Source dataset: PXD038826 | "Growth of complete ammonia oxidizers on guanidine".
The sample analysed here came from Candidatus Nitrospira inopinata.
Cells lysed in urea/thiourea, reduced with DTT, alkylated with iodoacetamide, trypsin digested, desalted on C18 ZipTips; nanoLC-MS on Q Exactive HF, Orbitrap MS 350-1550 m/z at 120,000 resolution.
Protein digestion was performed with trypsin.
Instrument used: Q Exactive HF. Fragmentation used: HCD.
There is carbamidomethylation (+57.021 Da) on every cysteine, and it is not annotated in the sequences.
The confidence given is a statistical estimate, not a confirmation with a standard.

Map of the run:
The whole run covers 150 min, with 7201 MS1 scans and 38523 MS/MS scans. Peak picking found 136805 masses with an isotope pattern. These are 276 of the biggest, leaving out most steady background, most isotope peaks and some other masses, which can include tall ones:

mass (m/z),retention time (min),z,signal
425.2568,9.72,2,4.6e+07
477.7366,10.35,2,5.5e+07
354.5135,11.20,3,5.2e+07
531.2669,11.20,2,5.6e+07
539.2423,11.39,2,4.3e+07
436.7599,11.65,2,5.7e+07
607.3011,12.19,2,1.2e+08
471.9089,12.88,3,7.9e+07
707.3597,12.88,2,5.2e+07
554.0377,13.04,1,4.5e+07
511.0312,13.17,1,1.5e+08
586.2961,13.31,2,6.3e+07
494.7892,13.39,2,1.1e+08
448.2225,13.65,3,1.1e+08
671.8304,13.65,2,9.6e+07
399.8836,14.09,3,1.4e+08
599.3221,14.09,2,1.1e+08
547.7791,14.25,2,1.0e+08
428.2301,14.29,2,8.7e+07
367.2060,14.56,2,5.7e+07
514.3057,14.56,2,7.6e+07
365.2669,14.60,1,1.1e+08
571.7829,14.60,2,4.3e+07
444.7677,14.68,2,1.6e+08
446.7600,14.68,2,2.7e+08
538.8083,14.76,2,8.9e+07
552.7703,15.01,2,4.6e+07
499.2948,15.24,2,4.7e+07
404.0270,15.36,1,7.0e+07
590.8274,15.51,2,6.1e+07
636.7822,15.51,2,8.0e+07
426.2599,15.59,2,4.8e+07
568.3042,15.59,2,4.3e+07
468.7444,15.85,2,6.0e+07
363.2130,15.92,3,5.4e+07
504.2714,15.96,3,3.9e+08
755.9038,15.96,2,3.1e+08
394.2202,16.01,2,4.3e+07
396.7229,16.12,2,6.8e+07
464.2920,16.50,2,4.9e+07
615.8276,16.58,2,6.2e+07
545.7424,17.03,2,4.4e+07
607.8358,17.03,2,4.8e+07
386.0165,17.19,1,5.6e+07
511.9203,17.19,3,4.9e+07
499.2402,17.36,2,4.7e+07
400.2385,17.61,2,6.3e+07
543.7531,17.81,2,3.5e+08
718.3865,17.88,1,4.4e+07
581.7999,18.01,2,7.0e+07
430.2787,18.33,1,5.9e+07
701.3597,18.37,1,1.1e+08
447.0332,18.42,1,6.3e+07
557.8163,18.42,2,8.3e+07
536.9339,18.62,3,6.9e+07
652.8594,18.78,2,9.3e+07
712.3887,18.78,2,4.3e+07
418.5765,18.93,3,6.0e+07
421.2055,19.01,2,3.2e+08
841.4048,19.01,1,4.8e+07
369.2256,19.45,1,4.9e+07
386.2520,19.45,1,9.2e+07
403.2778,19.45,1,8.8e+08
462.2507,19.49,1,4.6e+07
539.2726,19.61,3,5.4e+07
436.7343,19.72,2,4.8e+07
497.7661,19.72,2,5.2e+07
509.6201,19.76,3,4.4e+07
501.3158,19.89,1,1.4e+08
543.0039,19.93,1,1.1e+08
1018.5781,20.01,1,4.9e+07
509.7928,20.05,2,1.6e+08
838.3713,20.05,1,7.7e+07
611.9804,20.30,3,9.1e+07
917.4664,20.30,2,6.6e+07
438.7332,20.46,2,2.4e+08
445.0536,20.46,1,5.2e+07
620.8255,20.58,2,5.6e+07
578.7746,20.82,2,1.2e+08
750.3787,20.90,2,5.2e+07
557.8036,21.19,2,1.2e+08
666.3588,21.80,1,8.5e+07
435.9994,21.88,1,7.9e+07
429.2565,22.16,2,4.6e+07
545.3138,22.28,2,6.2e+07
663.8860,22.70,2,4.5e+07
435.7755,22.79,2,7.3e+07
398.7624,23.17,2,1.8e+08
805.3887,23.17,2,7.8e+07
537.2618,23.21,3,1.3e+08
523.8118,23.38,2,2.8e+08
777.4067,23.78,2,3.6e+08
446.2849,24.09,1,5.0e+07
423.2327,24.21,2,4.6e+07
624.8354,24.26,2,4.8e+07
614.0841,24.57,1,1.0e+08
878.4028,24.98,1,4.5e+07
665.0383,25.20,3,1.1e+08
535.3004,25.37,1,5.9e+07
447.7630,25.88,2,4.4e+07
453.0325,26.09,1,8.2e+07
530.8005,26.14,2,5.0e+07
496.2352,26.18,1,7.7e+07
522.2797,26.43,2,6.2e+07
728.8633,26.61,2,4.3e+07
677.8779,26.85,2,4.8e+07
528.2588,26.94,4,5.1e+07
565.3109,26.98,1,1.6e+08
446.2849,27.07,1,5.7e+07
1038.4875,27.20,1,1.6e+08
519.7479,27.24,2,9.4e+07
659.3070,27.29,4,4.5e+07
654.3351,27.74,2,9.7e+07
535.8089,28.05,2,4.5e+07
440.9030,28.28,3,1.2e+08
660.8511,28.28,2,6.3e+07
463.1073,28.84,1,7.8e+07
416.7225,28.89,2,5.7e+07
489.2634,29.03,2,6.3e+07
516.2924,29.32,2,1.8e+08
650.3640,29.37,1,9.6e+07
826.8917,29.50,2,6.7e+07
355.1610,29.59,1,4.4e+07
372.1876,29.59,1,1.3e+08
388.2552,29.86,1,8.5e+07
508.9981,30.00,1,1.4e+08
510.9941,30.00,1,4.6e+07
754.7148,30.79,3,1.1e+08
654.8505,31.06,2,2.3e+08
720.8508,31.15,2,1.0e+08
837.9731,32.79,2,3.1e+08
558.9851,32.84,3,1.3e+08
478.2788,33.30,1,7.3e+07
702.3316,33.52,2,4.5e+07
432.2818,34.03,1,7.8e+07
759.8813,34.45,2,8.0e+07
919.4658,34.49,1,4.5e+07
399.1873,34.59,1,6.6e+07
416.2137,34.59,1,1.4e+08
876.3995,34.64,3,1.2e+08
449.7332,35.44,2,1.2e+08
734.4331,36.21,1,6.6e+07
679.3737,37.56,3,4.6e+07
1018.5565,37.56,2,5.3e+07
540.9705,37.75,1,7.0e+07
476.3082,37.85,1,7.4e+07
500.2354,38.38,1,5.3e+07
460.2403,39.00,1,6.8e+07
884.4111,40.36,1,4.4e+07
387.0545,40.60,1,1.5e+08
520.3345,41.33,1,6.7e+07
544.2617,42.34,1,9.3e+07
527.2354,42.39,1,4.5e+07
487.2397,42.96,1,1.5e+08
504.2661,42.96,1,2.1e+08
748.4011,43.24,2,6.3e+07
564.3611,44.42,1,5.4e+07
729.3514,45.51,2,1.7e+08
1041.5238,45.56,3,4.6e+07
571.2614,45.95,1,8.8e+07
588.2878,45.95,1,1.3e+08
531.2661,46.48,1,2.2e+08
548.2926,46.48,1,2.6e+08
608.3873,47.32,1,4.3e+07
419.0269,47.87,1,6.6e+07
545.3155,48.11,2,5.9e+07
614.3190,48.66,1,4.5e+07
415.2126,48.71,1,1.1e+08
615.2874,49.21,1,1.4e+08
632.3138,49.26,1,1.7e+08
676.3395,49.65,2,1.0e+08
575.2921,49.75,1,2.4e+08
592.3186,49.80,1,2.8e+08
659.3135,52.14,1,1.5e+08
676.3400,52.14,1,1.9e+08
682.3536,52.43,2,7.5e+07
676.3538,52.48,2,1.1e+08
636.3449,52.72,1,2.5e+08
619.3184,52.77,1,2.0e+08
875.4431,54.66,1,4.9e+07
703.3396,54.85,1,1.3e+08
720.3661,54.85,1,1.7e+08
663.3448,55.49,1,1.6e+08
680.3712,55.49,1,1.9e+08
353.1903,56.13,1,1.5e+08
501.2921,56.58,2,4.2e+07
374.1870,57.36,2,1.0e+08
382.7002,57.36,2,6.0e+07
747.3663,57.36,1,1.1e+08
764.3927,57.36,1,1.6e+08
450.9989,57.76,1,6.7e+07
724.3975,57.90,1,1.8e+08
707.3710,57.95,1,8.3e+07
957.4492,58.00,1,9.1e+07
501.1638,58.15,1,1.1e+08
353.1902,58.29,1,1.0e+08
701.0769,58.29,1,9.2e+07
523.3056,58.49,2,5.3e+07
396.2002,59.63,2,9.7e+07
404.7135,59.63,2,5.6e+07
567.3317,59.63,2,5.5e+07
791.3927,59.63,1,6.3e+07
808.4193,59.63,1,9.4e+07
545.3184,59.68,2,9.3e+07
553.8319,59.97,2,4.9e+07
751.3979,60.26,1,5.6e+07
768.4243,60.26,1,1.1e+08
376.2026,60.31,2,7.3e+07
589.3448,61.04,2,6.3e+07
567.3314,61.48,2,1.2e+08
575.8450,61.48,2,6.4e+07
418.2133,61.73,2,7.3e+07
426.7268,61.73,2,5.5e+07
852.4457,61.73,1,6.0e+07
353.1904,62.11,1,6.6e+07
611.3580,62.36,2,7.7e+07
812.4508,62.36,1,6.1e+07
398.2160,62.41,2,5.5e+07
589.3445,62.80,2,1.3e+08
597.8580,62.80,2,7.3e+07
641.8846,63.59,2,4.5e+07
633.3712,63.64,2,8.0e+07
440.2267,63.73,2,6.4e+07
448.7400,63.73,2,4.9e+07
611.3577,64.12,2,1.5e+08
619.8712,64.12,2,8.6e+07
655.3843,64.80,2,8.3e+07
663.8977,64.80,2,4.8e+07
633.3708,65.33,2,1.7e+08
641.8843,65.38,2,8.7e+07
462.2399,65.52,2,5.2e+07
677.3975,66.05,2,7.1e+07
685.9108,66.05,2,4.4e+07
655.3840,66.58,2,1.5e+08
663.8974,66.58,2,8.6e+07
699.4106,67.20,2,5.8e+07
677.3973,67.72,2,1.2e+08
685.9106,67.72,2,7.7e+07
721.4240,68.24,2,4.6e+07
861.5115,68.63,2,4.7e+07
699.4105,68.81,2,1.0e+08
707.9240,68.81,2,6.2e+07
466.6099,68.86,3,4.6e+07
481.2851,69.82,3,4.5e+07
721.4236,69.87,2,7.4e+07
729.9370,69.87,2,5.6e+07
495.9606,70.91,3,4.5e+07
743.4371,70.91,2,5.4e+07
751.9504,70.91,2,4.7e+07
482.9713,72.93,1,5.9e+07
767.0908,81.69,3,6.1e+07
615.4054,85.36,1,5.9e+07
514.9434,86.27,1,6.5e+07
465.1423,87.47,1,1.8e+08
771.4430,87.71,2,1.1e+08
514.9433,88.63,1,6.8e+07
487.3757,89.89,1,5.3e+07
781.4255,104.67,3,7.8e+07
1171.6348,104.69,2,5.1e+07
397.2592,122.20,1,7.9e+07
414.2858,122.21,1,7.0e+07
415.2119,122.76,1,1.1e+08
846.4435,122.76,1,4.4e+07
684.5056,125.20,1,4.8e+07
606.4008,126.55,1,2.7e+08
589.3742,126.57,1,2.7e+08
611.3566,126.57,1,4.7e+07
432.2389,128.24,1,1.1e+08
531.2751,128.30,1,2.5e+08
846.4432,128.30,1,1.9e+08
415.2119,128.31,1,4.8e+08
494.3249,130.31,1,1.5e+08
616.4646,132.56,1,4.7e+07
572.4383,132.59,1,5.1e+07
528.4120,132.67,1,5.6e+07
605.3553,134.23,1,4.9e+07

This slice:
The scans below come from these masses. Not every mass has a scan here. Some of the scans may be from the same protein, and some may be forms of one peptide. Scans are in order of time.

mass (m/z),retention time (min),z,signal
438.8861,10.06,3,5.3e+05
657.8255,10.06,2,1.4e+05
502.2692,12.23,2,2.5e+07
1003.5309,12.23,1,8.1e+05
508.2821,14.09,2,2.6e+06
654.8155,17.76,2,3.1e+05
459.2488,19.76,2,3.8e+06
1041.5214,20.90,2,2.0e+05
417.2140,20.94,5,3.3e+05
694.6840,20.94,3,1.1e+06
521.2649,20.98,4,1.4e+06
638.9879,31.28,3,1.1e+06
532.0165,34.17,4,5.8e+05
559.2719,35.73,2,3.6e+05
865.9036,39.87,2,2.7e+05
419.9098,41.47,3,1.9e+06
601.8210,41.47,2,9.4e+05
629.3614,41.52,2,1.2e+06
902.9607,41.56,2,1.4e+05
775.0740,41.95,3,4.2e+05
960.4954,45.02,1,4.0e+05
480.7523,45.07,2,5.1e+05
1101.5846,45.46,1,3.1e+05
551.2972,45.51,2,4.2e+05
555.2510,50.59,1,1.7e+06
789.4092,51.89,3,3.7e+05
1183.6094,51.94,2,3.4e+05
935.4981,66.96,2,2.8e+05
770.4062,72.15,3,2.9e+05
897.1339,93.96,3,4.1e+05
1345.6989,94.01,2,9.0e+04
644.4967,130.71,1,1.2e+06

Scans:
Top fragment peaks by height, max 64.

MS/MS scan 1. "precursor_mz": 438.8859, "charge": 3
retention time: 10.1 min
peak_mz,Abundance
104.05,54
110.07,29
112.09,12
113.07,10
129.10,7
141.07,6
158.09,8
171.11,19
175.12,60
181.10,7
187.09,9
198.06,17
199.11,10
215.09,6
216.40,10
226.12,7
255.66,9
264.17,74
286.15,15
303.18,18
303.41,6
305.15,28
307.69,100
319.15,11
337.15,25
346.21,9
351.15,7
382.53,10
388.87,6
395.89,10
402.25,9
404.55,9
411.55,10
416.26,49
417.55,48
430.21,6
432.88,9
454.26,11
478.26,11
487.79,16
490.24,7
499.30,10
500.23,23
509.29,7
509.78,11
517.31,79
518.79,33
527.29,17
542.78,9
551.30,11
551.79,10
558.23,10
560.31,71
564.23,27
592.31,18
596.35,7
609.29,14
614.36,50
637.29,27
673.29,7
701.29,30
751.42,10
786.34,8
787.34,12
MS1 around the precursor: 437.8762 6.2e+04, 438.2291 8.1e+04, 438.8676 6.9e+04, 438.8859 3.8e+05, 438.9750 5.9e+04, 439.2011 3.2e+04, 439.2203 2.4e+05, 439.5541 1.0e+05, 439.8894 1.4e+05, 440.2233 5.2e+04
Match: MM[Oxidation]ERHPTIQR (90%); or M[Oxidation]MERHPTIQR (10%)
Localization is not certain.
Labelled peaks under the best match: 104.05 = immonium M, 110.07 = immonium H, 112.09 = immonium R-NH3, 158.09 = y1-NH3, 171.11 = int(PT-CO), 175.12 = y1, 181.10 = int(PT-H2O), 199.11 = int(PT), 215.09 = b2-CH4SO, 286.15 = y2-NH3, 303.18 = y2, 307.69 = y5 2+, 351.15 = b5 2+, 416.26 = y3, 417.55 = precursor-CH4SO 3+, 432.88 = precursor-H2O 3+, 454.26 = y7 2+, 499.30 = y4-H2O, 500.23 = b4-CH4SO, 509.78 = y8-H2O 2+, 517.31 = y4, 518.79 = y8 2+, 560.31 = y9-CH4SO 2+, 564.23 = b4, 592.31 = y9 2+, 596.35 = y5-H2O, 614.36 = y5, 637.29 = b5-CH4SO, 673.29 = a5, 701.29 = b5, 751.42 = y6

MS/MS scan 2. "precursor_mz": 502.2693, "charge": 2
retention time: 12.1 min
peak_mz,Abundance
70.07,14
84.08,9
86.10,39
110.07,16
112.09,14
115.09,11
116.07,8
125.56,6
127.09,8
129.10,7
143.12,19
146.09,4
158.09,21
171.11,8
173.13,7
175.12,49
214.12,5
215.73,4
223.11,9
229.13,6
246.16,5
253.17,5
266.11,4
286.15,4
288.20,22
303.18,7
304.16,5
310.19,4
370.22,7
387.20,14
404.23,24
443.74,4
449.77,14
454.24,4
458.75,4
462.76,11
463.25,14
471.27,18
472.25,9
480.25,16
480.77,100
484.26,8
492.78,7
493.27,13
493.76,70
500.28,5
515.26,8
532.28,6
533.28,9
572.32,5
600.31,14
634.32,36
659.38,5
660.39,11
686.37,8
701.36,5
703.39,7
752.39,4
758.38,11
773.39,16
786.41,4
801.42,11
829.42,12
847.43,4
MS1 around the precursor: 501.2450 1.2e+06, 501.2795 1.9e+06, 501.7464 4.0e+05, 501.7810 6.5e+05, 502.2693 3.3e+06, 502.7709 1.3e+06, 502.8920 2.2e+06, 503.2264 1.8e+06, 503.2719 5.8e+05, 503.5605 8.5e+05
Match: SLGRGETGAR (99%)
Labelled peaks: 86.10 = immonium L/I, 112.09 = immonium R-NH3, 143.12 = int(LG-CO), 158.09 = y1-NH3, 171.11 = int(LG), 173.13 = a2, 175.12 = y1, 229.13 = y2-NH3, 246.16 = y2, 286.15 = y3-NH3, 303.18 = y3, 387.20 = y4-NH3, 404.23 = y4, 454.24 = b5-NH3, 458.75 = y9 2+, 471.27 = b5, 493.27 = precursor-H2O 2+, 493.76 = precursor-NH3 2+, 515.26 = y5-H2O, 572.32 = a6, 600.31 = b6, 701.36 = b7, 758.38 = b8, 801.42 = a9, 829.42 = b9

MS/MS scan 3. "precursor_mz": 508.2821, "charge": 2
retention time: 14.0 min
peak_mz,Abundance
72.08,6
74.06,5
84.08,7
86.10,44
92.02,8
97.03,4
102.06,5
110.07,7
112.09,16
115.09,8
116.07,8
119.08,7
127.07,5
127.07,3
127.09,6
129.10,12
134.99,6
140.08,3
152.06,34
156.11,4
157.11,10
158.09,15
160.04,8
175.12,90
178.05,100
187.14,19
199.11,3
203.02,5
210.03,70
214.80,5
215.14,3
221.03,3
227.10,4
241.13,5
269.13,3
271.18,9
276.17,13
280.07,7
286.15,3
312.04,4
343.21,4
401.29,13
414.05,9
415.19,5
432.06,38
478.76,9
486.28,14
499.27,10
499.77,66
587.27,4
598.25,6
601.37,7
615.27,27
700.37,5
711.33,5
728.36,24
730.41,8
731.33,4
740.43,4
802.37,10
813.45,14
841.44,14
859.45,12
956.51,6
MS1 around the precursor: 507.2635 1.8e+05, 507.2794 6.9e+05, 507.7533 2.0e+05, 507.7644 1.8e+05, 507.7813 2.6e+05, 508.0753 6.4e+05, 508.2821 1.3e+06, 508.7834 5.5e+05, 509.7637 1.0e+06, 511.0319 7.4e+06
Match: REEAELLR (99%)
Labelled peaks: 86.10 = immonium L/I, 102.06 = immonium E, 112.09 = immonium R-NH3, 157.11 = y1-H2O, 158.09 = y1-NH3, 175.12 = y1, 269.13 = b2-NH3, 271.18 = y2-NH3, 286.15 = b2, 401.29 = y3, 415.19 = b3, 499.77 = precursor-NH3 2+, 598.25 = b5-NH3, 601.37 = y5, 615.27 = b5, 700.37 = a6, 711.33 = b6-NH3, 728.36 = b6, 730.41 = y6, 813.45 = a7, 841.44 = b7, 859.45 = y7

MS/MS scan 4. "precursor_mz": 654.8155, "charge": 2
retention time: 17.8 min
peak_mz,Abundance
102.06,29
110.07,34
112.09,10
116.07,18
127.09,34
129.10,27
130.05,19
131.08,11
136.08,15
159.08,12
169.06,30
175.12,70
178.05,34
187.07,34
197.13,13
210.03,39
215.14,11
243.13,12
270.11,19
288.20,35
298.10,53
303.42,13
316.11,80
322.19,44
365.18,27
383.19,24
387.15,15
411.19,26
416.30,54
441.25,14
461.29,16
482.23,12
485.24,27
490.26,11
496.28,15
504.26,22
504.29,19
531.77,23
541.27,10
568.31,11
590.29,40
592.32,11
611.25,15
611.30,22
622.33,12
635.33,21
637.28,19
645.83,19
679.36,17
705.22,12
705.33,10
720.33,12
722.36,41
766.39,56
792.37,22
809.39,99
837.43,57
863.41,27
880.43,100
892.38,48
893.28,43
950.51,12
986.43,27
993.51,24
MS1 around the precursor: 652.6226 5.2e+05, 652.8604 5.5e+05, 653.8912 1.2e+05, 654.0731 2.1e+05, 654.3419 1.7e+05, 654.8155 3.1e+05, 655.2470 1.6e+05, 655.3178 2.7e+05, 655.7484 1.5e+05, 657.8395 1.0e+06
Match: EGEIASSMGTK[Carbamyl]R (60%)
Labelled peaks: 102.06 = a1, 112.09 = immonium R-NH3, 159.08 = a2, 169.06 = b2-H2O, 175.12 = y1, 187.07 = b2, 215.14 = int(EI-CO), 243.13 = int(EI), 298.10 = b3-H2O, 316.11 = b3, 411.19 = b4-H2O, 482.23 = b5-H2O, 504.29 = y4, 590.29 = y11 2+, 635.33 = y5, 705.33 = y6-NH3, 722.36 = y6, 792.37 = y7-NH3, 809.39 = y7, 863.41 = y8-NH3, 880.43 = y8, 993.51 = y9

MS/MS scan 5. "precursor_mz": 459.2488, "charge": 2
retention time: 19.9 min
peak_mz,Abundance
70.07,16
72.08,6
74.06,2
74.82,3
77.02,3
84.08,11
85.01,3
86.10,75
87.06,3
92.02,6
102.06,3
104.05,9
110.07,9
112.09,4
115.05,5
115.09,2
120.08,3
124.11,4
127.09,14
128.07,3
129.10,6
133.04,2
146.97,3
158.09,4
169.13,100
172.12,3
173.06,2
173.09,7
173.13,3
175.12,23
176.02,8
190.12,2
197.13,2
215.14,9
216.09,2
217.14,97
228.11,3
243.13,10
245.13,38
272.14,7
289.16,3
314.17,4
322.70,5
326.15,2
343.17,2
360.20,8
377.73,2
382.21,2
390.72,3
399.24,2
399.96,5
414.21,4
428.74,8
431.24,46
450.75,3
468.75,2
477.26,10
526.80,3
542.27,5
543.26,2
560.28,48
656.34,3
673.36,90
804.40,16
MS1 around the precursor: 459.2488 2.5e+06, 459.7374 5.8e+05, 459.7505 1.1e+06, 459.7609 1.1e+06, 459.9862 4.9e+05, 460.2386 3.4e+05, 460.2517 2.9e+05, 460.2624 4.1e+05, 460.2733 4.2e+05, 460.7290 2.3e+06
Match: LMLEAANR (99%)
Labelled peaks: 86.10 = immonium L/I, 87.06 = immonium N, 102.06 = immonium E, 104.05 = immonium M, 112.09 = immonium R-NH3, 158.09 = y1-NH3, 175.12 = y1, 215.14 = int(LE-CO), 217.14 = a2, 243.13 = int(LE), 245.13 = b2, 272.14 = y2-NH3, 289.16 = y2, 314.17 = int(LEA), 343.17 = y3-NH3, 360.20 = y3, 414.21 = y4-NH3, 431.24 = y4, 542.27 = y5-H2O, 543.26 = y5-NH3, 560.28 = y5, 656.34 = y6-NH3, 673.36 = y6, 804.40 = y7

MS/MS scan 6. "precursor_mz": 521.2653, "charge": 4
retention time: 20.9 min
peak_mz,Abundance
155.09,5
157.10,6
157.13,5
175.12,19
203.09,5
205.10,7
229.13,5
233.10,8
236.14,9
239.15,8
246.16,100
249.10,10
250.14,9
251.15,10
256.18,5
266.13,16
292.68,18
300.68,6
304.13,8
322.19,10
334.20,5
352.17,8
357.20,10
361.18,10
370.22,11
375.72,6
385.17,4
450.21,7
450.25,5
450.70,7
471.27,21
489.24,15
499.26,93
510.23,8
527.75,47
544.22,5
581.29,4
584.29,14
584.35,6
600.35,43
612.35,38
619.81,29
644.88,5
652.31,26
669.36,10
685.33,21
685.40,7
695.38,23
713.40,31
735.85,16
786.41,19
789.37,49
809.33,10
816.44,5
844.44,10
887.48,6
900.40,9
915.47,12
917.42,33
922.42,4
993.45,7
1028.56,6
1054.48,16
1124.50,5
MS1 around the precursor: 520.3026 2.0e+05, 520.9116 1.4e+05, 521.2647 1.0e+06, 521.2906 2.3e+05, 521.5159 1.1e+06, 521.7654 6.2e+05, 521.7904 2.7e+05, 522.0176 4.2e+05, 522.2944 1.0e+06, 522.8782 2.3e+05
Match: VRNELTMAIHQHYQDAR (99%)
Labelled peaks: 175.12 = y1, 203.09 = int(MA), 205.10 = int(TM-CO), 229.13 = y2-NH3, 233.10 = int(TM), 239.15 = b2-NH3, 246.16 = y2, 250.14 = b4 2+, 251.15 = int(IH), 256.18 = b2, 266.13 = int(HQ), 304.13 = int(TMA), 322.19 = int(AIH), 352.17 = y8 3+, 357.20 = b6 2+, 361.18 = y3, 370.22 = b3, 450.21 = y7-H2O 2+, 450.25 = int(AIHQ), 450.70 = y7-NH3 2+, 471.27 = a4, 489.24 = y4, 499.26 = b4, 527.75 = y8 2+, 544.22 = int(HYQD), 584.29 = y9 2+, 584.35 = a5, 612.35 = b5, 619.81 = y10 2+, 652.31 = y5, 685.33 = y11 2+, 685.40 = a6, 695.38 = b6-H2O, 713.40 = b6, 735.85 = y12 2+, 789.37 = y6, 816.44 = a7, 844.44 = b7, 887.48 = a8, 900.40 = y7-NH3, 915.47 = b8, 917.42 = y7, 1028.56 = b9, 1054.48 = y8

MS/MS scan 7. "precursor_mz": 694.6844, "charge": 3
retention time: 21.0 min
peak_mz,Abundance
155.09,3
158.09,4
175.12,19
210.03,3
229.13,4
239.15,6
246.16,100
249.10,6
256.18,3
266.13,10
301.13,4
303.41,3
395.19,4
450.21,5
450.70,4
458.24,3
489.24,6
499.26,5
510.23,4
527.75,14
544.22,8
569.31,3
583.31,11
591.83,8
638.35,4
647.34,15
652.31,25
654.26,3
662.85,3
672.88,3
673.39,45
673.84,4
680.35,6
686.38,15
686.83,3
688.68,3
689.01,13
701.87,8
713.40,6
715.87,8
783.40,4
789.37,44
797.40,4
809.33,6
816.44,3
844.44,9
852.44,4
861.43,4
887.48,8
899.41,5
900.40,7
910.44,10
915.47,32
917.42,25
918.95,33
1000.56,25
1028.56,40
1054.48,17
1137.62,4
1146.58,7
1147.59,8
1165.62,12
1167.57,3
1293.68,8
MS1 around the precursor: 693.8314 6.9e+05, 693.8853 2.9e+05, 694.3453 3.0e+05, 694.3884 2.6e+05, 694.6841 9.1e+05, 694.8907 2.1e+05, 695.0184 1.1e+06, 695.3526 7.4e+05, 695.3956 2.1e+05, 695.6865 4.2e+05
The same neutral mass as scan 6, in a different charge state and at about the same time. Shared peaks include scan 6's y1, y2, y4, y5, y6, y7, y8 and y8 2+.
Match: VRNELTMAIHQHYQDAR (99%)
Labelled peaks: 158.09 = y1-NH3, 175.12 = y1, 229.13 = y2-NH3, 239.15 = b2-NH3, 246.16 = y2, 256.18 = b2, 266.13 = int(HQ), 301.13 = int(HY), 395.19 = y6 2+, 450.21 = y7-H2O 2+, 450.70 = y7-NH3 2+, 458.24 = b8 2+, 489.24 = y4, 499.26 = b4, 527.75 = y8 2+, 544.22 = int(HYQD), 583.31 = b10 2+, 647.34 = b11 2+, 652.31 = y5, 688.68 = precursor-H2O 3+, 689.01 = precursor-NH3 3+, 713.40 = b6, 715.87 = b12 2+, 789.37 = y6, 797.40 = b13 2+, 816.44 = a7, 844.44 = b7, 852.44 = b14-H2O 2+, 861.43 = b14 2+, 887.48 = a8, 899.41 = y7-H2O, 900.40 = y7-NH3, 910.44 = b15-NH3 2+, 915.47 = b8, 917.42 = y7, 918.95 = b15 2+, 1000.56 = a9, 1028.56 = b9, 1054.48 = y8, 1137.62 = a10, 1165.62 = b10, 1167.57 = y9, 1293.68 = b11

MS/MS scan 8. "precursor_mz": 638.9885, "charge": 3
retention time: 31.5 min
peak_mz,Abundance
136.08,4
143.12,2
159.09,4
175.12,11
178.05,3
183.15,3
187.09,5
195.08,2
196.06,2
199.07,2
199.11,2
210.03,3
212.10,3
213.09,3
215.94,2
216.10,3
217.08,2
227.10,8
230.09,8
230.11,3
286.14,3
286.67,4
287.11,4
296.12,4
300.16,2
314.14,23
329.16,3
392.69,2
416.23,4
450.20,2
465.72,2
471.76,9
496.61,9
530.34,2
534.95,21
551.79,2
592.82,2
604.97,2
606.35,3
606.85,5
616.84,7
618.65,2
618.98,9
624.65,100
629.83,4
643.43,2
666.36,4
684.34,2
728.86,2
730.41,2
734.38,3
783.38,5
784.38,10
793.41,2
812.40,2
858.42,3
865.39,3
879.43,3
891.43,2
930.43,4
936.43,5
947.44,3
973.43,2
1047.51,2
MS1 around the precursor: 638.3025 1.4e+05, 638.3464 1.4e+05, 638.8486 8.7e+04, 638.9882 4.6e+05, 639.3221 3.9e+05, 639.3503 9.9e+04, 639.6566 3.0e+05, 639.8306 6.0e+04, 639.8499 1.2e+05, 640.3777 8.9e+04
Match: [Carbamyl]-PGDDRFIEIQERPGSR (40%)
Labelled peaks: 175.12 = y1, 286.67 = y5 2+, 416.23 = y4, 471.76 = y8 2+, 534.95 = y13 3+, 592.82 = y10 2+, 666.36 = y11 2+, 684.34 = y6-NH3, 793.41 = y13-NH3 2+, 812.40 = y7-NH3, 879.43 = y15-NH3 2+

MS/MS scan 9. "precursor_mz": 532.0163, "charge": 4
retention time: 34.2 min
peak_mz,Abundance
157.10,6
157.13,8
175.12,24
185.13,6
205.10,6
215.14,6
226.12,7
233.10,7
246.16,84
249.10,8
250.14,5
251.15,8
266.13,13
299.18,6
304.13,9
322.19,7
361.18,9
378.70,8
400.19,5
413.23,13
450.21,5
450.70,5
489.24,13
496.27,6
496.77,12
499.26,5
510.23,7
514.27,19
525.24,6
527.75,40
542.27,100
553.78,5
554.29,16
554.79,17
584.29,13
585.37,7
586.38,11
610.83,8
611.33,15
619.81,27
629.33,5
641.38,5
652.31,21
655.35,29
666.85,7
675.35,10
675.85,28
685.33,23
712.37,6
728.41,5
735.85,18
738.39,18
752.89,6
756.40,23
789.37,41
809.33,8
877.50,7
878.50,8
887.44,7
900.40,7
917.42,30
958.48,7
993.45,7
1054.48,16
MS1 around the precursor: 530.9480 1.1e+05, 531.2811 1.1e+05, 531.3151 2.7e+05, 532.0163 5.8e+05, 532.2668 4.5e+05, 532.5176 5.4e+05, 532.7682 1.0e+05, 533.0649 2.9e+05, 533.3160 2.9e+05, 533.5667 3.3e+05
Compared with scan 6, the neutral mass is about 43.00 Da heavier. The peaks in common include scan 6's y6, y7, y8, y8 2+, y9 2+, y10 2+, y11 2+ and y12 2+. Moved by the same mass: scan 6's b2 to 299.18, b3 to 413.23, b4 to 542.27, b5 to 655.35, b6 to 756.40.
Match: [Carbamyl]-VRNELTMAIHQHYQDAR (85%)
Labelled peaks: 157.13 = int(AI-CO), 175.12 = y1, 185.13 = int(AI), 205.10 = int(TM-CO), 215.14 = int(LT), 233.10 = int(TM), 246.16 = y2, 251.15 = int(IH), 266.13 = int(HQ), 299.18 = b2, 304.13 = int(TMA), 322.19 = int(AIH), 361.18 = y3, 378.70 = b6 2+, 400.19 = int(RNE), 413.23 = b3, 450.21 = y7-H2O 2+, 450.70 = y7-NH3 2+, 489.24 = y4, 514.27 = a4, 525.24 = b4-NH3, 527.75 = y8 2+, 542.27 = b4, 584.29 = y9 2+, 619.81 = y10 2+, 652.31 = y5, 655.35 = b5, 685.33 = y11 2+, 728.41 = a6, 735.85 = y12 2+, 738.39 = b6-H2O, 756.40 = b6, 789.37 = y6, 887.44 = b7, 900.40 = y7-NH3, 917.42 = y7, 958.48 = b8, 1054.48 = y8

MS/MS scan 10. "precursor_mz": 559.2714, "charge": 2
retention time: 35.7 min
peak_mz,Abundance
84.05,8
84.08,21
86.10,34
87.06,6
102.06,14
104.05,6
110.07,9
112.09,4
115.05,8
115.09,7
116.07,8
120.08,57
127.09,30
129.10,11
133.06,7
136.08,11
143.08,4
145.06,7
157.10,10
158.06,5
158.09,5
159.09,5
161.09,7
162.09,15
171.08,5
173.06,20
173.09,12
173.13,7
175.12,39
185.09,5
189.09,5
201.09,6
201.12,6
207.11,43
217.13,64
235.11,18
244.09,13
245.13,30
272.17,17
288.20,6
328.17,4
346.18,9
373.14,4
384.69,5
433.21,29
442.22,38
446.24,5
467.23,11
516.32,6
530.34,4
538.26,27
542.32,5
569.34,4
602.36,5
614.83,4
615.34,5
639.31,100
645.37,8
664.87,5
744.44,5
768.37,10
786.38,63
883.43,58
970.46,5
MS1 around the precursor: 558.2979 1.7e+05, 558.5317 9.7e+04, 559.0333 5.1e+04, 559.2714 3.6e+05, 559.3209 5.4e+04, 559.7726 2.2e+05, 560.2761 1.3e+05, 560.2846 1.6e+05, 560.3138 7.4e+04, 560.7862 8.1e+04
Match: FSPFTAYER (99%)
Labelled peaks: 84.05 = immonium E-H2O, 102.06 = immonium E, 112.09 = immonium R-NH3, 120.08 = immonium F, 136.08 = immonium Y, 157.10 = int(SP-CO), 158.09 = y1-NH3, 173.09 = int(TA), 175.12 = y1, 185.09 = int(SP), 207.11 = a2, 217.13 = int(PF-CO), 235.11 = b2, 245.13 = int(PF), 328.17 = int(PFT-H2O), 346.18 = int(PFT), 384.69 = y6-H2O 2+, 433.21 = y7-H2O 2+, 442.22 = y7 2+, 467.23 = y3, 538.26 = y4, 639.31 = y5, 768.37 = y6-H2O, 786.38 = y6, 883.43 = y7, 970.46 = y8

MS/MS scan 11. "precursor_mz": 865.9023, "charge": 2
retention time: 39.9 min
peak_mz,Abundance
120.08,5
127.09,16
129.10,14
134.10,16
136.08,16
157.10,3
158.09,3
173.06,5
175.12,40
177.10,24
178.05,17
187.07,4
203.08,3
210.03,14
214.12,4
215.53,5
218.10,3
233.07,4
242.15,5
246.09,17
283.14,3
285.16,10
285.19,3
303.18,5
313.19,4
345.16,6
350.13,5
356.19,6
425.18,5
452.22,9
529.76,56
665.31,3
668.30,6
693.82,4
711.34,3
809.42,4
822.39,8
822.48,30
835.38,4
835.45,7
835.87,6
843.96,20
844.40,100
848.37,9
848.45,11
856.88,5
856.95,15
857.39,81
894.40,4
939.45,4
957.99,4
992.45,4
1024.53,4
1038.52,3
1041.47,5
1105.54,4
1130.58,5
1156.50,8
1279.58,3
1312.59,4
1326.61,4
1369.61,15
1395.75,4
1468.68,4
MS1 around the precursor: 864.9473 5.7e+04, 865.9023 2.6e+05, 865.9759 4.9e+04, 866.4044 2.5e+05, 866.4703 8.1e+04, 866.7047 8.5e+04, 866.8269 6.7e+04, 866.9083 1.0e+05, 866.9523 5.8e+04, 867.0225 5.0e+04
Match: [Carbamyl]-AMVGGVDFSRSEYNR (85%)
Labelled peaks: 120.08 = immonium F, 129.10 = int(VG-CO), 136.08 = immonium Y, 157.10 = int(VG), 158.09 = y1-NH3, 175.12 = y1, 214.12 = int(VGG), 218.10 = a2, 246.09 = b2, 313.19 = int(VGGV), 345.16 = b3, 350.13 = int(DFS), 452.22 = y3, 529.76 = y8 2+, 665.31 = y11 2+, 668.30 = y5, 693.82 = y12 2+, 857.39 = precursor-NH3 2+, 894.40 = y7-NH3, 1041.47 = y8-NH3, 1156.50 = y9-NH3, 1279.58 = b12, 1312.59 = y11-NH3, 1369.61 = y12-NH3, 1468.68 = y13-NH3

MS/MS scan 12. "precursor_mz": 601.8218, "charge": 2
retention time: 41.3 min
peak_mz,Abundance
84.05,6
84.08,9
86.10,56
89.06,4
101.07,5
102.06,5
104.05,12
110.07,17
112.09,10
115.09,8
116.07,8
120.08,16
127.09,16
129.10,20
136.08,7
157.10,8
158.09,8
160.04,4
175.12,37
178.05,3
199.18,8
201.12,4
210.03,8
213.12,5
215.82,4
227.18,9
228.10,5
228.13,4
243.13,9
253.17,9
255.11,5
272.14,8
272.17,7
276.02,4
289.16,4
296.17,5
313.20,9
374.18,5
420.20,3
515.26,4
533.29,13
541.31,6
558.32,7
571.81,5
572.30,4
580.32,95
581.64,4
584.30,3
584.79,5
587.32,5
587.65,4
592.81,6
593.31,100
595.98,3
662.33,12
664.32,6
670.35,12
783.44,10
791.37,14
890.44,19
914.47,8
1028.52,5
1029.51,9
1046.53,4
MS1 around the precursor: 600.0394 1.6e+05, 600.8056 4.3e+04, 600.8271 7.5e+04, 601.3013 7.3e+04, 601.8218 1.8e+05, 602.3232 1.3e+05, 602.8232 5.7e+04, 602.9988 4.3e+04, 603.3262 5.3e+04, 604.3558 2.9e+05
Match: [Carbamyl]-LRVEELMNR (85%)
Labelled peaks: 84.05 = immonium E-H2O, 86.10 = immonium L/I, 102.06 = immonium E, 104.05 = immonium M, 112.09 = immonium R-NH3, 129.10 = a1, 157.10 = b1, 158.09 = y1-NH3, 175.12 = y1, 243.13 = int(EL), 272.14 = y2-NH3, 289.16 = y2, 296.17 = b2-NH3, 313.20 = b2, 374.18 = int(ELM), 420.20 = y3, 515.26 = y8-NH3 2+, 533.29 = y4, 541.31 = b4, 592.81 = precursor-H2O 2+, 593.31 = precursor-NH3 2+, 662.33 = y5, 670.35 = b5, 783.44 = b6, 791.37 = y6, 890.44 = y7, 914.47 = b7, 1028.52 = b8, 1029.51 = y8-NH3

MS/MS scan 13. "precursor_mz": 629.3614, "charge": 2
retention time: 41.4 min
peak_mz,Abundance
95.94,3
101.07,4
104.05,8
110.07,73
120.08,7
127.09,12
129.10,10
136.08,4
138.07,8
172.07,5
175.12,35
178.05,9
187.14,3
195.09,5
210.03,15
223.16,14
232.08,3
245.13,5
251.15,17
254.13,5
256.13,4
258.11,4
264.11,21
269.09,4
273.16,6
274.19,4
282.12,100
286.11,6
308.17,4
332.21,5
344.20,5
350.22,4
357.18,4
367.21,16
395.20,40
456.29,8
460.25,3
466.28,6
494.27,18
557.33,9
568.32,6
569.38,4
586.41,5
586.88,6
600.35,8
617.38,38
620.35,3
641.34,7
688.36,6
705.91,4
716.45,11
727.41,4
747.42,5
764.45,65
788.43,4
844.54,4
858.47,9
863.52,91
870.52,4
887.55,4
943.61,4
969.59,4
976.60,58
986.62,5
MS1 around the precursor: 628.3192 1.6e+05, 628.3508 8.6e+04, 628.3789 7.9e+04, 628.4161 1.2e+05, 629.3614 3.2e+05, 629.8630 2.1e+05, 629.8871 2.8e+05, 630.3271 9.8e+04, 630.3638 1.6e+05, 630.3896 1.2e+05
Match: SGHLVFPFVVR (99%)
Labelled peaks: 110.07 = immonium H, 120.08 = immonium F, 175.12 = y1, 195.09 = int(GH), 223.16 = int(HL-CO), 245.13 = int(FP), 251.15 = int(HL), 254.13 = a3, 264.11 = b3-H2O, 274.19 = y2, 282.12 = b3, 308.17 = int(GHL), 344.20 = int(VFP), 350.22 = int(HLV), 367.21 = a4, 395.20 = b4, 466.28 = a5, 494.27 = b5, 557.33 = y9 2+, 600.35 = y5-NH3, 617.38 = y5, 620.35 = precursor-H2O 2+, 641.34 = b6, 747.42 = y6-NH3, 764.45 = y6, 863.52 = y7, 976.60 = y8

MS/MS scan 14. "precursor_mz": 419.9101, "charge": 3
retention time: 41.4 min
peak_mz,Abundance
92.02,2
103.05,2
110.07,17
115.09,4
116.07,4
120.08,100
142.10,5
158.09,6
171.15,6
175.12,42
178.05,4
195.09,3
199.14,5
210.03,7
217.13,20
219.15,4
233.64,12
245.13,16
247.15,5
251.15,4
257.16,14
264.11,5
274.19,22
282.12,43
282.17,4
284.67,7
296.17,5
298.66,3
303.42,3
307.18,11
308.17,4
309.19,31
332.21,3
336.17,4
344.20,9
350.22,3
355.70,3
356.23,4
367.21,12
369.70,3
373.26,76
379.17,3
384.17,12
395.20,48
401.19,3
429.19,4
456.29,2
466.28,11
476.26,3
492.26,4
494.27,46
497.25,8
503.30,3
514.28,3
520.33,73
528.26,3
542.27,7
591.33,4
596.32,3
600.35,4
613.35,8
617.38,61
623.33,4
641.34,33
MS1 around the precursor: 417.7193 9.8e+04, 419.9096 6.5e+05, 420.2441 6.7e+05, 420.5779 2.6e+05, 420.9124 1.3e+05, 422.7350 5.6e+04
Same neutral mass as scan 13, at another charge and at about the same time. Recurring here: that scan's b3, b4, b5, b6, y1, y2 and y5.
Match: SGHLVFPFVVR (99%)
Labelled peaks: 110.07 = immonium H, 120.08 = immonium F, 158.09 = y1-NH3, 171.15 = int(VV-CO), 175.12 = y1, 195.09 = int(GH), 199.14 = int(VV), 217.13 = int(FP-CO), 219.15 = int(VF-CO), 245.13 = int(FP), 247.15 = int(VF), 251.15 = int(HL), 257.16 = y2-NH3, 264.11 = b3-H2O, 274.19 = y2, 282.12 = b3, 308.17 = int(GHL), 309.19 = y5 2+, 344.20 = int(VFP), 350.22 = int(HLV), 356.23 = y3-NH3, 367.21 = a4, 369.70 = b7 2+, 373.26 = y3, 395.20 = b4, 466.28 = a5, 476.26 = b5-H2O, 494.27 = b5, 503.30 = y4-NH3, 520.33 = y4, 600.35 = y5-NH3, 613.35 = a6, 617.38 = y5, 623.33 = b6-H2O, 641.34 = b6

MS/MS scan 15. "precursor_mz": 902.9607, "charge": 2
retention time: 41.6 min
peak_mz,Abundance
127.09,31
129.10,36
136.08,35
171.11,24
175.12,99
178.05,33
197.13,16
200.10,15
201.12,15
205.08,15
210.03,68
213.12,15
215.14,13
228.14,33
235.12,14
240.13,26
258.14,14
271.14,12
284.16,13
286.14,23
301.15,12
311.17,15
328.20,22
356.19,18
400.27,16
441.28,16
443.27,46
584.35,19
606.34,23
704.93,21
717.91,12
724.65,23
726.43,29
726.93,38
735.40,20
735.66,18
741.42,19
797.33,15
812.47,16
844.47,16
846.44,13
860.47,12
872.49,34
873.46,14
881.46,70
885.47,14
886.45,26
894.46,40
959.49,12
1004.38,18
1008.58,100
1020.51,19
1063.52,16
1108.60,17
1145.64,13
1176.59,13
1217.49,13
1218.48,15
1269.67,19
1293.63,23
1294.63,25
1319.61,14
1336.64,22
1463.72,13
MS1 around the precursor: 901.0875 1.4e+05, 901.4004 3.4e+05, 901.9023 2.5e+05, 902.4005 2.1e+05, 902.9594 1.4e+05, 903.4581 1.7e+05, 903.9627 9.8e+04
Match: none found

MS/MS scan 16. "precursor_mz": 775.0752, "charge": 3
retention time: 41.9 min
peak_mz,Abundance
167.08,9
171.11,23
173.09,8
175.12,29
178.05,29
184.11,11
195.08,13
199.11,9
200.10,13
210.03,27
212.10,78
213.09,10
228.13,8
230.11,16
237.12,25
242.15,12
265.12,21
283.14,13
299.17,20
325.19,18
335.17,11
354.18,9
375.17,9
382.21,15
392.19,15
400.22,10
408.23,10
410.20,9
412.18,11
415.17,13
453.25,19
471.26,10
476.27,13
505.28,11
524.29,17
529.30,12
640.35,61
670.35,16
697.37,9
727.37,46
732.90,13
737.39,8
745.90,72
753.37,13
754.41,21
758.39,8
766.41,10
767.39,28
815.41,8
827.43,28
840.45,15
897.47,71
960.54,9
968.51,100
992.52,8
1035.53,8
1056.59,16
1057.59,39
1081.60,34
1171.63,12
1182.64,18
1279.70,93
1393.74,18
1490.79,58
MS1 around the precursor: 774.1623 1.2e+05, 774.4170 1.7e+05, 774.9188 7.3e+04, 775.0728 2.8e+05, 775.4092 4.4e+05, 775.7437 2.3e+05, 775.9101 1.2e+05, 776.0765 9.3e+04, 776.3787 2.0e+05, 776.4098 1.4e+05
Match: GLQTAAGAYPNPTIAGLGGHGMLR (99%)
Labelled peaks: 171.11 = b2, 173.09 = int(TA), 175.12 = y1, 184.11 = int(PN-CO), 199.11 = int(PT), 200.10 = int(AAG), 212.10 = int(PN), 228.13 = int(GLG), 230.11 = int(QT), 242.15 = int(LQ), 299.17 = b3, 375.17 = int(YPN), 382.21 = b4-H2O, 400.22 = b4, 410.20 = int(PNPT), 453.25 = b5-H2O, 471.26 = b5, 476.27 = y4, 524.29 = b6-H2O, 640.35 = y13 2+, 670.35 = b8, 697.37 = y14 2+, 727.37 = y7, 737.39 = y15-NH3 2+, 745.90 = y15 2+, 815.41 = b9-H2O, 827.43 = y16 2+, 840.45 = y8, 897.47 = y9, 968.51 = y10, 1081.60 = y11, 1182.64 = y12, 1279.70 = y13, 1393.74 = y14, 1490.79 = y15

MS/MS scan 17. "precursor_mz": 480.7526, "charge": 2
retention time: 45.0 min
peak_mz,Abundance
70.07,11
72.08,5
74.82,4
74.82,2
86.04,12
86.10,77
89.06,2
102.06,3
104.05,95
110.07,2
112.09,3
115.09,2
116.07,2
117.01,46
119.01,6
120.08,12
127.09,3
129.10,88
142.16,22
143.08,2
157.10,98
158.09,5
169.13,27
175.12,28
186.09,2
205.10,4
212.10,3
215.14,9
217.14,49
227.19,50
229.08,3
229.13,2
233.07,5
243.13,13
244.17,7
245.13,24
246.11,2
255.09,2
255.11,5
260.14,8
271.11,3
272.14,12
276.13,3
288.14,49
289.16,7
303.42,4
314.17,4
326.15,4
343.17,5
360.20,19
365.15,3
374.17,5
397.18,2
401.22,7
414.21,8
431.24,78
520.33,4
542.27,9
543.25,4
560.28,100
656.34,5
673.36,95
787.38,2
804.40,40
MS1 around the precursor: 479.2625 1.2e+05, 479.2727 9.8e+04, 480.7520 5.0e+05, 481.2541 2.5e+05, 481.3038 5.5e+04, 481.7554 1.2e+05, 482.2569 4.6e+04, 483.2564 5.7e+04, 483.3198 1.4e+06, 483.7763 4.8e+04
Against scan 5, this peptide measures about 43.01 Da heavier. Shared peaks include that scan's y1, y2, y3, y4, y5, y6 and y7. Shifted by that mass: scan 5's b2 to 288.14.
Match: [Carbamyl]-LMLEAANR (90%)
Labelled peaks: 86.10 = immonium L/I, 102.06 = immonium E, 104.05 = immonium M, 112.09 = immonium R-NH3, 115.09 = int(AA-CO), 129.10 = a1, 143.08 = int(AA), 157.10 = b1, 158.09 = y1-NH3, 175.12 = y1, 186.09 = int(AN), 215.14 = int(LE-CO), 217.14 = int(ML-CO), 243.13 = int(LE), 245.13 = int(ML), 260.14 = a2, 272.14 = y2-NH3, 288.14 = b2, 289.16 = y2, 314.17 = int(LEA), 343.17 = y3-NH3, 360.20 = y3, 374.17 = int(MLE), 401.22 = b3, 414.21 = y4-NH3, 431.24 = y4, 542.27 = y5-H2O, 543.25 = y5-NH3, 560.28 = y5, 656.34 = y6-NH3, 673.36 = y6, 787.38 = y7-NH3, 804.40 = y7

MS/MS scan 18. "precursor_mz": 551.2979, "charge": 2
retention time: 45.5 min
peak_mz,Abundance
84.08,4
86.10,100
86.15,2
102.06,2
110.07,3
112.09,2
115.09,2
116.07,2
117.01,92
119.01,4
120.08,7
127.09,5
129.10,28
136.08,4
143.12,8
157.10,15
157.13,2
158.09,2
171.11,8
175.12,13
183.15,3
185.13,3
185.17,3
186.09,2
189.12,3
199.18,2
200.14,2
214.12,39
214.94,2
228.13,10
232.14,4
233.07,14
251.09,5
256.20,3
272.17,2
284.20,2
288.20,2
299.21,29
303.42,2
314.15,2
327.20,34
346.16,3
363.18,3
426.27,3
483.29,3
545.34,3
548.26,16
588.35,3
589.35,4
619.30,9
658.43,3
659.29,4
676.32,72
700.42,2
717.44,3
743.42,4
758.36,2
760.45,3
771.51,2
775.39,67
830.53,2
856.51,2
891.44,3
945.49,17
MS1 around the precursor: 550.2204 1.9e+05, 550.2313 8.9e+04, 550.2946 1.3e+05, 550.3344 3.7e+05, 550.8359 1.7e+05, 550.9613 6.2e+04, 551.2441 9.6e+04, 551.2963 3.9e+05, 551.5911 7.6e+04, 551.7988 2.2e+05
Match: [Carbamyl]-IGIVGAGQMGR (90%)
Labelled peaks: 86.10 = immonium L/I, 112.09 = immonium R-NH3, 129.10 = a1, 143.12 = int(GI-CO), 157.10 = b1, 158.09 = y1-NH3, 171.11 = int(GI), 175.12 = y1, 186.09 = int(GQ), 214.12 = b2, 228.13 = int(VGA), 232.14 = y2, 299.21 = a3, 314.15 = int(GAGQ), 327.20 = b3, 346.16 = y3-NH3, 363.18 = y3, 426.27 = b4, 483.29 = b5, 548.26 = y5, 619.30 = y6, 659.29 = y7-NH3, 676.32 = y7, 758.36 = y8-NH3, 775.39 = y8, 945.49 = y10

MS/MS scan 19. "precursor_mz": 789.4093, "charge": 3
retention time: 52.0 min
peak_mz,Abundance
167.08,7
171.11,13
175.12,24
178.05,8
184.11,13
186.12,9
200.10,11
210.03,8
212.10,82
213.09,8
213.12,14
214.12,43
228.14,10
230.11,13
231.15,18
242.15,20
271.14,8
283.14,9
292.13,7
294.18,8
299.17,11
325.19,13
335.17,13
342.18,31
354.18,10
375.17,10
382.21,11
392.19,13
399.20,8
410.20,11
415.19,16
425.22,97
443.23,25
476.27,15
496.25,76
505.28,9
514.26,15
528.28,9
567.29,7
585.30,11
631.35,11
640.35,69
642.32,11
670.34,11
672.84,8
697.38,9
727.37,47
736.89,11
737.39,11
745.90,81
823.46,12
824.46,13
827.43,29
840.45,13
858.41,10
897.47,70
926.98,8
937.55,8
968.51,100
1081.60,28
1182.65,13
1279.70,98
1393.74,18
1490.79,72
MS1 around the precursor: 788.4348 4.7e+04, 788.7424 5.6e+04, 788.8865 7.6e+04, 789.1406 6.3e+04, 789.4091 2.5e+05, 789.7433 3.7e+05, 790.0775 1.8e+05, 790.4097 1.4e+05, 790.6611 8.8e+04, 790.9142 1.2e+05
Compared with scan 16, the neutral mass is about 43.00 Da heavier. The peaks in common include that scan's y12, y13, y13 2+, y14, y14 2+, y15, y15 2+ and y16 2+. Shifted by that mass: that scan's b2 to 214.12, b3 to 342.18, b4 to 443.23, b5 to 514.26.
Match: [Carbamyl]-GLQTAAGAYPNPTIAGLGGHGMLR (90%)
Labelled peaks: 171.11 = int(GL), 175.12 = y1, 184.11 = int(PN-CO), 186.12 = a2, 200.10 = int(AAG), 212.10 = int(PN), 214.12 = b2, 228.14 = int(GLG), 230.11 = int(QT), 242.15 = int(LQ), 271.14 = int(AAGA), 292.13 = int(GAY), 299.17 = int(AGLG), 342.18 = b3, 375.17 = int(YPN), 410.20 = int(PNPT), 425.22 = b4-H2O, 443.23 = b4, 476.27 = y4, 496.25 = b5-H2O, 514.26 = b5, 567.29 = b6-H2O, 585.30 = b6, 631.35 = y13-H2O 2+, 640.35 = y13 2+, 642.32 = b7, 670.34 = y6, 697.38 = y14 2+, 727.37 = y7, 736.89 = y15-H2O 2+, 737.39 = y15-NH3 2+, 745.90 = y15 2+, 827.43 = y16 2+, 840.45 = y8, 858.41 = b9-H2O, 897.47 = y9, 926.98 = y19 2+, 968.51 = y10, 1081.60 = y11, 1182.65 = y12, 1279.70 = y13, 1393.74 = y14, 1490.79 = y15

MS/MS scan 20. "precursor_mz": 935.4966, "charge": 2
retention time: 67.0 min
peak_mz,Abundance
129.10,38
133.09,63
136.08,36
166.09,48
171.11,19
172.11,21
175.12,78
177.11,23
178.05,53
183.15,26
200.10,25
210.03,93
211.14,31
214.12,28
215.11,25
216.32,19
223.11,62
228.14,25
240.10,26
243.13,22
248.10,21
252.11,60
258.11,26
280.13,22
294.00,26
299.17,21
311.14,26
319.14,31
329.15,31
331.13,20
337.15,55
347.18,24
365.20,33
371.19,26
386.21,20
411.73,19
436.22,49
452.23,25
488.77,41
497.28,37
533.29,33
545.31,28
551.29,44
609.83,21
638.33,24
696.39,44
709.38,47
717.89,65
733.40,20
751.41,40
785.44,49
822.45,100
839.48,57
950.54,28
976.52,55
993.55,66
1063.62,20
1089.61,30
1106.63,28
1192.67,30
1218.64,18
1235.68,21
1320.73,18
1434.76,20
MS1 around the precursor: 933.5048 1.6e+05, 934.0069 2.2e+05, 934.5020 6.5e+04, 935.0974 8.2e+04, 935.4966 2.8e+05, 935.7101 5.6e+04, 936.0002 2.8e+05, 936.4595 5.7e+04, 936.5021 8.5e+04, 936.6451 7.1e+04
Match: HNLSVSLAK[Carbamyl]LEQAVGGGF (90%)
Labelled peaks: 166.09 = y1, 171.11 = int(AV), 172.11 = int(QA-CO), 200.10 = int(QA), 214.12 = int(VGG), 223.11 = y2, 228.14 = int(NL), 240.10 = int(EQ-H2O), 243.13 = int(LE), 252.11 = b2, 258.11 = int(EQ), 280.13 = y3, 299.17 = int(QAV), 311.14 = int(EQA-H2O), 319.14 = y4-H2O, 329.15 = int(EQA), 337.15 = y4, 347.18 = b3-H2O, 365.20 = b3, 371.19 = int(LEQ), 436.22 = y5, 452.23 = b4, 488.77 = b9-NH3 2+, 497.28 = b9 2+, 533.29 = b5-H2O, 545.31 = b10-NH3 2+, 551.29 = b5, 609.83 = b11-NH3 2+, 638.33 = b6, 709.38 = b13-NH3 2+, 717.89 = b13 2+, 733.40 = b7-H2O, 751.41 = b7, 822.45 = b8, 976.52 = b9-NH3, 993.55 = b9, 1089.61 = b10-NH3, 1106.63 = b10, 1218.64 = b11-NH3, 1235.68 = b11, 1434.76 = b13

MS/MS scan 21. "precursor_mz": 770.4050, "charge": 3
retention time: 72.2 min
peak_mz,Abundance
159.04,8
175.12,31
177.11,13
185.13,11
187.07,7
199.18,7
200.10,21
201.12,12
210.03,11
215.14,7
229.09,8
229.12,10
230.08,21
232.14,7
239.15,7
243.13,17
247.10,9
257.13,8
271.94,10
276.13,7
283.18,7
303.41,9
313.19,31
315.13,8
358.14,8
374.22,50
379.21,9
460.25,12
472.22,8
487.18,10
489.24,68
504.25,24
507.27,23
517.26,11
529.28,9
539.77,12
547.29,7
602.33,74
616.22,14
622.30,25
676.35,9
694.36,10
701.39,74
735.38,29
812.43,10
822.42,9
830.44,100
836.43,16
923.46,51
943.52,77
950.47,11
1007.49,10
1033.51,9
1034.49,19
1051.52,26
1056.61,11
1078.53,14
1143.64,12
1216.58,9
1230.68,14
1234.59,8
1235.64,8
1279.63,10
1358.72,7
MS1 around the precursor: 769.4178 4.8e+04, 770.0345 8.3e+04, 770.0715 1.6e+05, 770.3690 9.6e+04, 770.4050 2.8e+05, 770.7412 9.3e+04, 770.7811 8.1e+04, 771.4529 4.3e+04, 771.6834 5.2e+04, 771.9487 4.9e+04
Match: LAQFSFQQGASSLLEVLDAQR with an M+1 precursor (99%)
Labelled peaks: 175.12 = y1, 185.13 = b2, 187.07 = int(DA), 200.10 = int(AQ), 201.12 = int(SL), 215.14 = int(LE-CO), 229.12 = int(EV), 243.13 = int(LE), 257.13 = int(QQ), 276.13 = int(QF), 313.19 = b3, 315.13 = int(DAQ), 374.22 = y3, 460.25 = b4, 472.22 = y4-NH3, 489.24 = y4, 529.28 = b5-H2O, 547.29 = b5, 602.33 = y5, 676.35 = b6-H2O, 694.36 = b6, 701.39 = y6, 735.38 = y14-NH3 2+, 812.43 = y7-H2O, 822.42 = b7, 830.44 = y7, 943.52 = y8, 950.47 = b8, 1007.49 = b9, 1056.61 = y9, 1078.53 = b10, 1143.64 = y10, 1230.68 = y11, 1234.59 = b12-H2O, 1358.72 = y13

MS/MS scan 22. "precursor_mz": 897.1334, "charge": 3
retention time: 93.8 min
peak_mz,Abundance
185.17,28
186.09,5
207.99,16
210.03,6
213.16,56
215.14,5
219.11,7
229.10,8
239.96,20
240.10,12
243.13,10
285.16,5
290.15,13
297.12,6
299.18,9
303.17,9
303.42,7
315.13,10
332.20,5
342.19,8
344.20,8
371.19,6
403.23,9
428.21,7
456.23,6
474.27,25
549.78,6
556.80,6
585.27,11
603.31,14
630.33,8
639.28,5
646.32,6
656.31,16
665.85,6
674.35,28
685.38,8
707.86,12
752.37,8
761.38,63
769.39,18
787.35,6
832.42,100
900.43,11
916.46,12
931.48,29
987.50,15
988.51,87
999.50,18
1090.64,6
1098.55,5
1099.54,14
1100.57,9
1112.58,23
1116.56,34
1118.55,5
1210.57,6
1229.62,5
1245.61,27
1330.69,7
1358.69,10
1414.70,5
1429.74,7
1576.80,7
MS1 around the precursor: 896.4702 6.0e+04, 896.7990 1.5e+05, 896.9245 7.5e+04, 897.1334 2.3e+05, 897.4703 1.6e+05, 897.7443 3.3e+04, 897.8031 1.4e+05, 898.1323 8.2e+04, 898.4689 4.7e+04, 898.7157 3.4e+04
Match: VLMPMINEAIFALEQGVASAEAIDR with an M+1 precursor (99%)
Labelled peaks: 185.17 = a2, 186.09 = int(QG), 213.16 = b2, 215.14 = int(LE-CO), 219.11 = int(FA), 229.10 = int(MP), 243.13 = int(LE), 285.16 = int(QGV), 290.15 = y2, 297.12 = int(NEA-H2O), 315.13 = int(NEA), 332.20 = int(AIF), 342.19 = int(LMP), 344.20 = b3, 371.19 = int(LEQ), 403.23 = y3, 428.21 = int(INEA), 456.23 = int(PMIN), 474.27 = y4, 549.78 = y11-H2O 2+, 585.27 = int(PMINE), 603.31 = y5, 656.31 = int(PMINEA), 674.35 = y6, 685.38 = b6, 761.38 = y7, 832.42 = y8, 931.48 = y9, 988.51 = y10, 999.50 = b9, 1098.55 = y11-H2O, 1099.54 = y11-NH3, 1112.58 = b10, 1116.56 = y11, 1229.62 = y23-H2O 2+, 1245.61 = y12, 1330.69 = b12, 1358.69 = y13, 1429.74 = y14, 1576.80 = y15

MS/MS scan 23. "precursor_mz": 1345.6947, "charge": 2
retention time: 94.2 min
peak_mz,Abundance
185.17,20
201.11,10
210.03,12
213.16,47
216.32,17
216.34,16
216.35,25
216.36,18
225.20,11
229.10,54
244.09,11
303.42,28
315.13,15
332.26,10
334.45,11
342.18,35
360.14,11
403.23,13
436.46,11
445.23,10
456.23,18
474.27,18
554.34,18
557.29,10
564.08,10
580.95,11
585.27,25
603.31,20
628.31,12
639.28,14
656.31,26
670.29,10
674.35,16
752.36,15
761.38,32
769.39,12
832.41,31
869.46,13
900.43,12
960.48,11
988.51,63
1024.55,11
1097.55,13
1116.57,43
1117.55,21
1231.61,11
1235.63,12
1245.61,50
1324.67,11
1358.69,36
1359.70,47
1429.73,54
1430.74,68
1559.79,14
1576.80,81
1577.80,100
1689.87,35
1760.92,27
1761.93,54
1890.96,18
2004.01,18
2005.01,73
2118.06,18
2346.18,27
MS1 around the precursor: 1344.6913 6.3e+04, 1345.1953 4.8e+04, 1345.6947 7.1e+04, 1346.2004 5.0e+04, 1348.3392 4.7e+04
Match: VLMPMIN[Deamidated]EAIFALEQGVASAEAIDR with an M+1 precursor (75%); or VLMPMINEAIFALEQGVASAEAIDR with an M+2 precursor (15%)
Deamidation and a 13C precursor both add about 1 Da.
Labelled peaks under the best match: 185.17 = a2, 201.11 = int(MP-CO), 213.16 = b2, 229.10 = int(MP), 315.13 = int(EQG), 342.18 = int(LMP), 360.14 = int(MPM), 403.23 = y3, 474.27 = y4, 603.31 = y5, 674.35 = y6, 761.38 = y7, 832.41 = y8, 988.51 = y10, 1116.57 = y11, 1245.61 = y12, 1358.69 = y13, 1359.70 = y13 M+1, 1429.73 = y14, 1430.74 = y14 M+1, 1559.79 = y15-NH3, 1576.80 = y15, 1577.80 = y15 M+1, 1689.87 = y16, 1760.92 = y17, 1761.93 = y17 M+1, 2005.01 = y19, 2118.06 = y20, 2346.18 = y22

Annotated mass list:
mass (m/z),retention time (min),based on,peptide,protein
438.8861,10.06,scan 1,MM[Oxidation]ERHPTIQR (site uncertain),"Putative Heavy metal efflux system, outer membrane lipoprotein (A0A0S4KY09)"
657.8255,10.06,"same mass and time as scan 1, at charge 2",MM[Oxidation]ERHPTIQR (site uncertain),"Putative Heavy metal efflux system, outer membrane lipoprotein (A0A0S4KY09)"
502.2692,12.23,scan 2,SLGRGETGAR,mrcA
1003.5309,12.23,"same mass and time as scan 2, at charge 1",SLGRGETGAR,mrcA
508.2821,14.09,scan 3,REEAELLR,"Putative Heavy metal efflux system, outer membrane lipoprotein (A0A0S4KY09)"
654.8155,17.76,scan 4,EGEIASSMGTK[Carbamyl]R (uncertain),"Putative Heavy metal efflux system, outer membrane lipoprotein (A0A0S4KY09), if the peptide is right"
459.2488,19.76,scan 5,LMLEAANR,Putative Ubiquinone/menaquinone biosynthesis methyltransferase UbiE (A0A0S4KR78)
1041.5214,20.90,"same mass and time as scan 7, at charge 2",VRNELTMAIHQHYQDAR,"Putative Heavy metal efflux system, outer membrane lipoprotein (A0A0S4KY09)"
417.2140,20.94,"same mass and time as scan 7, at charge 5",VRNELTMAIHQHYQDAR,"Putative Heavy metal efflux system, outer membrane lipoprotein (A0A0S4KY09)"
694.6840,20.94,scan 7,VRNELTMAIHQHYQDAR,"Putative Heavy metal efflux system, outer membrane lipoprotein (A0A0S4KY09)"
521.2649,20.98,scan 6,VRNELTMAIHQHYQDAR,"Putative Heavy metal efflux system, outer membrane lipoprotein (A0A0S4KY09)"
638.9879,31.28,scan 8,[Carbamyl]-PGDDRFIEIQERPGSR (only a guess),"mrcA, if the peptide is right"
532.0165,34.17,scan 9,[Carbamyl]-VRNELTMAIHQHYQDAR,"Putative Heavy metal efflux system, outer membrane lipoprotein (A0A0S4KY09)"
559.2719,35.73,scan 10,FSPFTAYER,mrcA
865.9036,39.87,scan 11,[Carbamyl]-AMVGGVDFSRSEYNR,mrcA
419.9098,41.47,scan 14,SGHLVFPFVVR,Putative Ubiquinone/menaquinone biosynthesis methyltransferase UbiE (A0A0S4KR78)
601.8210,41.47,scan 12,[Carbamyl]-LRVEELMNR,"Putative Heavy metal efflux system, outer membrane lipoprotein (A0A0S4KY09)"
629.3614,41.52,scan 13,SGHLVFPFVVR,Putative Ubiquinone/menaquinone biosynthesis methyltransferase UbiE (A0A0S4KR78)
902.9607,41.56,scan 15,unknown,-
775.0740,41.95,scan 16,GLQTAAGAYPNPTIAGLGGHGMLR,"Putative Heavy metal efflux system, outer membrane lipoprotein (A0A0S4KY09)"
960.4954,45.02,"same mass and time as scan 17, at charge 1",[Carbamyl]-LMLEAANR,Putative Ubiquinone/menaquinone biosynthesis methyltransferase UbiE (A0A0S4KR78)
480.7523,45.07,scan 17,[Carbamyl]-LMLEAANR,Putative Ubiquinone/menaquinone biosynthesis methyltransferase UbiE (A0A0S4KR78)
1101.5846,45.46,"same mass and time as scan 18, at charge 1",[Carbamyl]-IGIVGAGQMGR,mmgB
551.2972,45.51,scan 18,[Carbamyl]-IGIVGAGQMGR,mmgB
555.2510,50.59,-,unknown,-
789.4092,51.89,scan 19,[Carbamyl]-GLQTAAGAYPNPTIAGLGGHGMLR,"Putative Heavy metal efflux system, outer membrane lipoprotein (A0A0S4KY09)"
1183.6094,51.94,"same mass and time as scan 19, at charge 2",[Carbamyl]-GLQTAAGAYPNPTIAGLGGHGMLR,"Putative Heavy metal efflux system, outer membrane lipoprotein (A0A0S4KY09)"
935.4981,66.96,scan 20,HNLSVSLAK[Carbamyl]LEQAVGGGF,"Putative Heavy metal efflux system, outer membrane lipoprotein (A0A0S4KY09)"
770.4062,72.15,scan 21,LAQFSFQQGASSLLEVLDAQR with an M+1 precursor,"Putative Heavy metal efflux system, outer membrane lipoprotein (A0A0S4KY09)"
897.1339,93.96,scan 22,VLMPMINEAIFALEQGVASAEAIDR with an M+1 precursor,mmgB
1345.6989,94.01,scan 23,VLMPMIN[Deamidated]EAIFALEQGVASAEAIDR with an M+1 precursor (uncertain),mmgB
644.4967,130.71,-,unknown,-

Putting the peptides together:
- Scans 1, 3, 6, 7, 9, 12, 16, 19, 20 and 21: 7 peptides of Putative Heavy metal efflux system, outer membrane lipoprotein (NITINOP_2328, A0A0S4KY09, Candidatus Nitrospira). These scans cover residues 65-88, 248-266, 331-355, 378-398 and 412-429 of its 429 residues. Scan 4 may belong here too.
- Scans 2, 10 and 11: 3 peptides of Penicillin-binding protein 1A (mrcA, A0A0S4KT04, Candidatus Nitrospira). These scans cover residues 239-247, 473-487 and 711-720 of its 813 residues. Scan 8 may belong here too.
- Scans 5, 13, 14 and 17: 2 peptides of Putative Ubiquinone/menaquinone biosynthesis methyltransferase UbiE (NITINOP_1526, A0A0S4KR78, Candidatus Nitrospira). These scans cover residues 256-263 and 267-277 of its 285 residues.
- Scans 18, 22 and 23: 2 peptides of Putative 3-hydroxybutyryl-CoA dehydrogenase (mmgB, A0A0S4KRH3, Candidatus Nitrospira). These scans cover residues 9-19 and 195-219 of its 296 residues.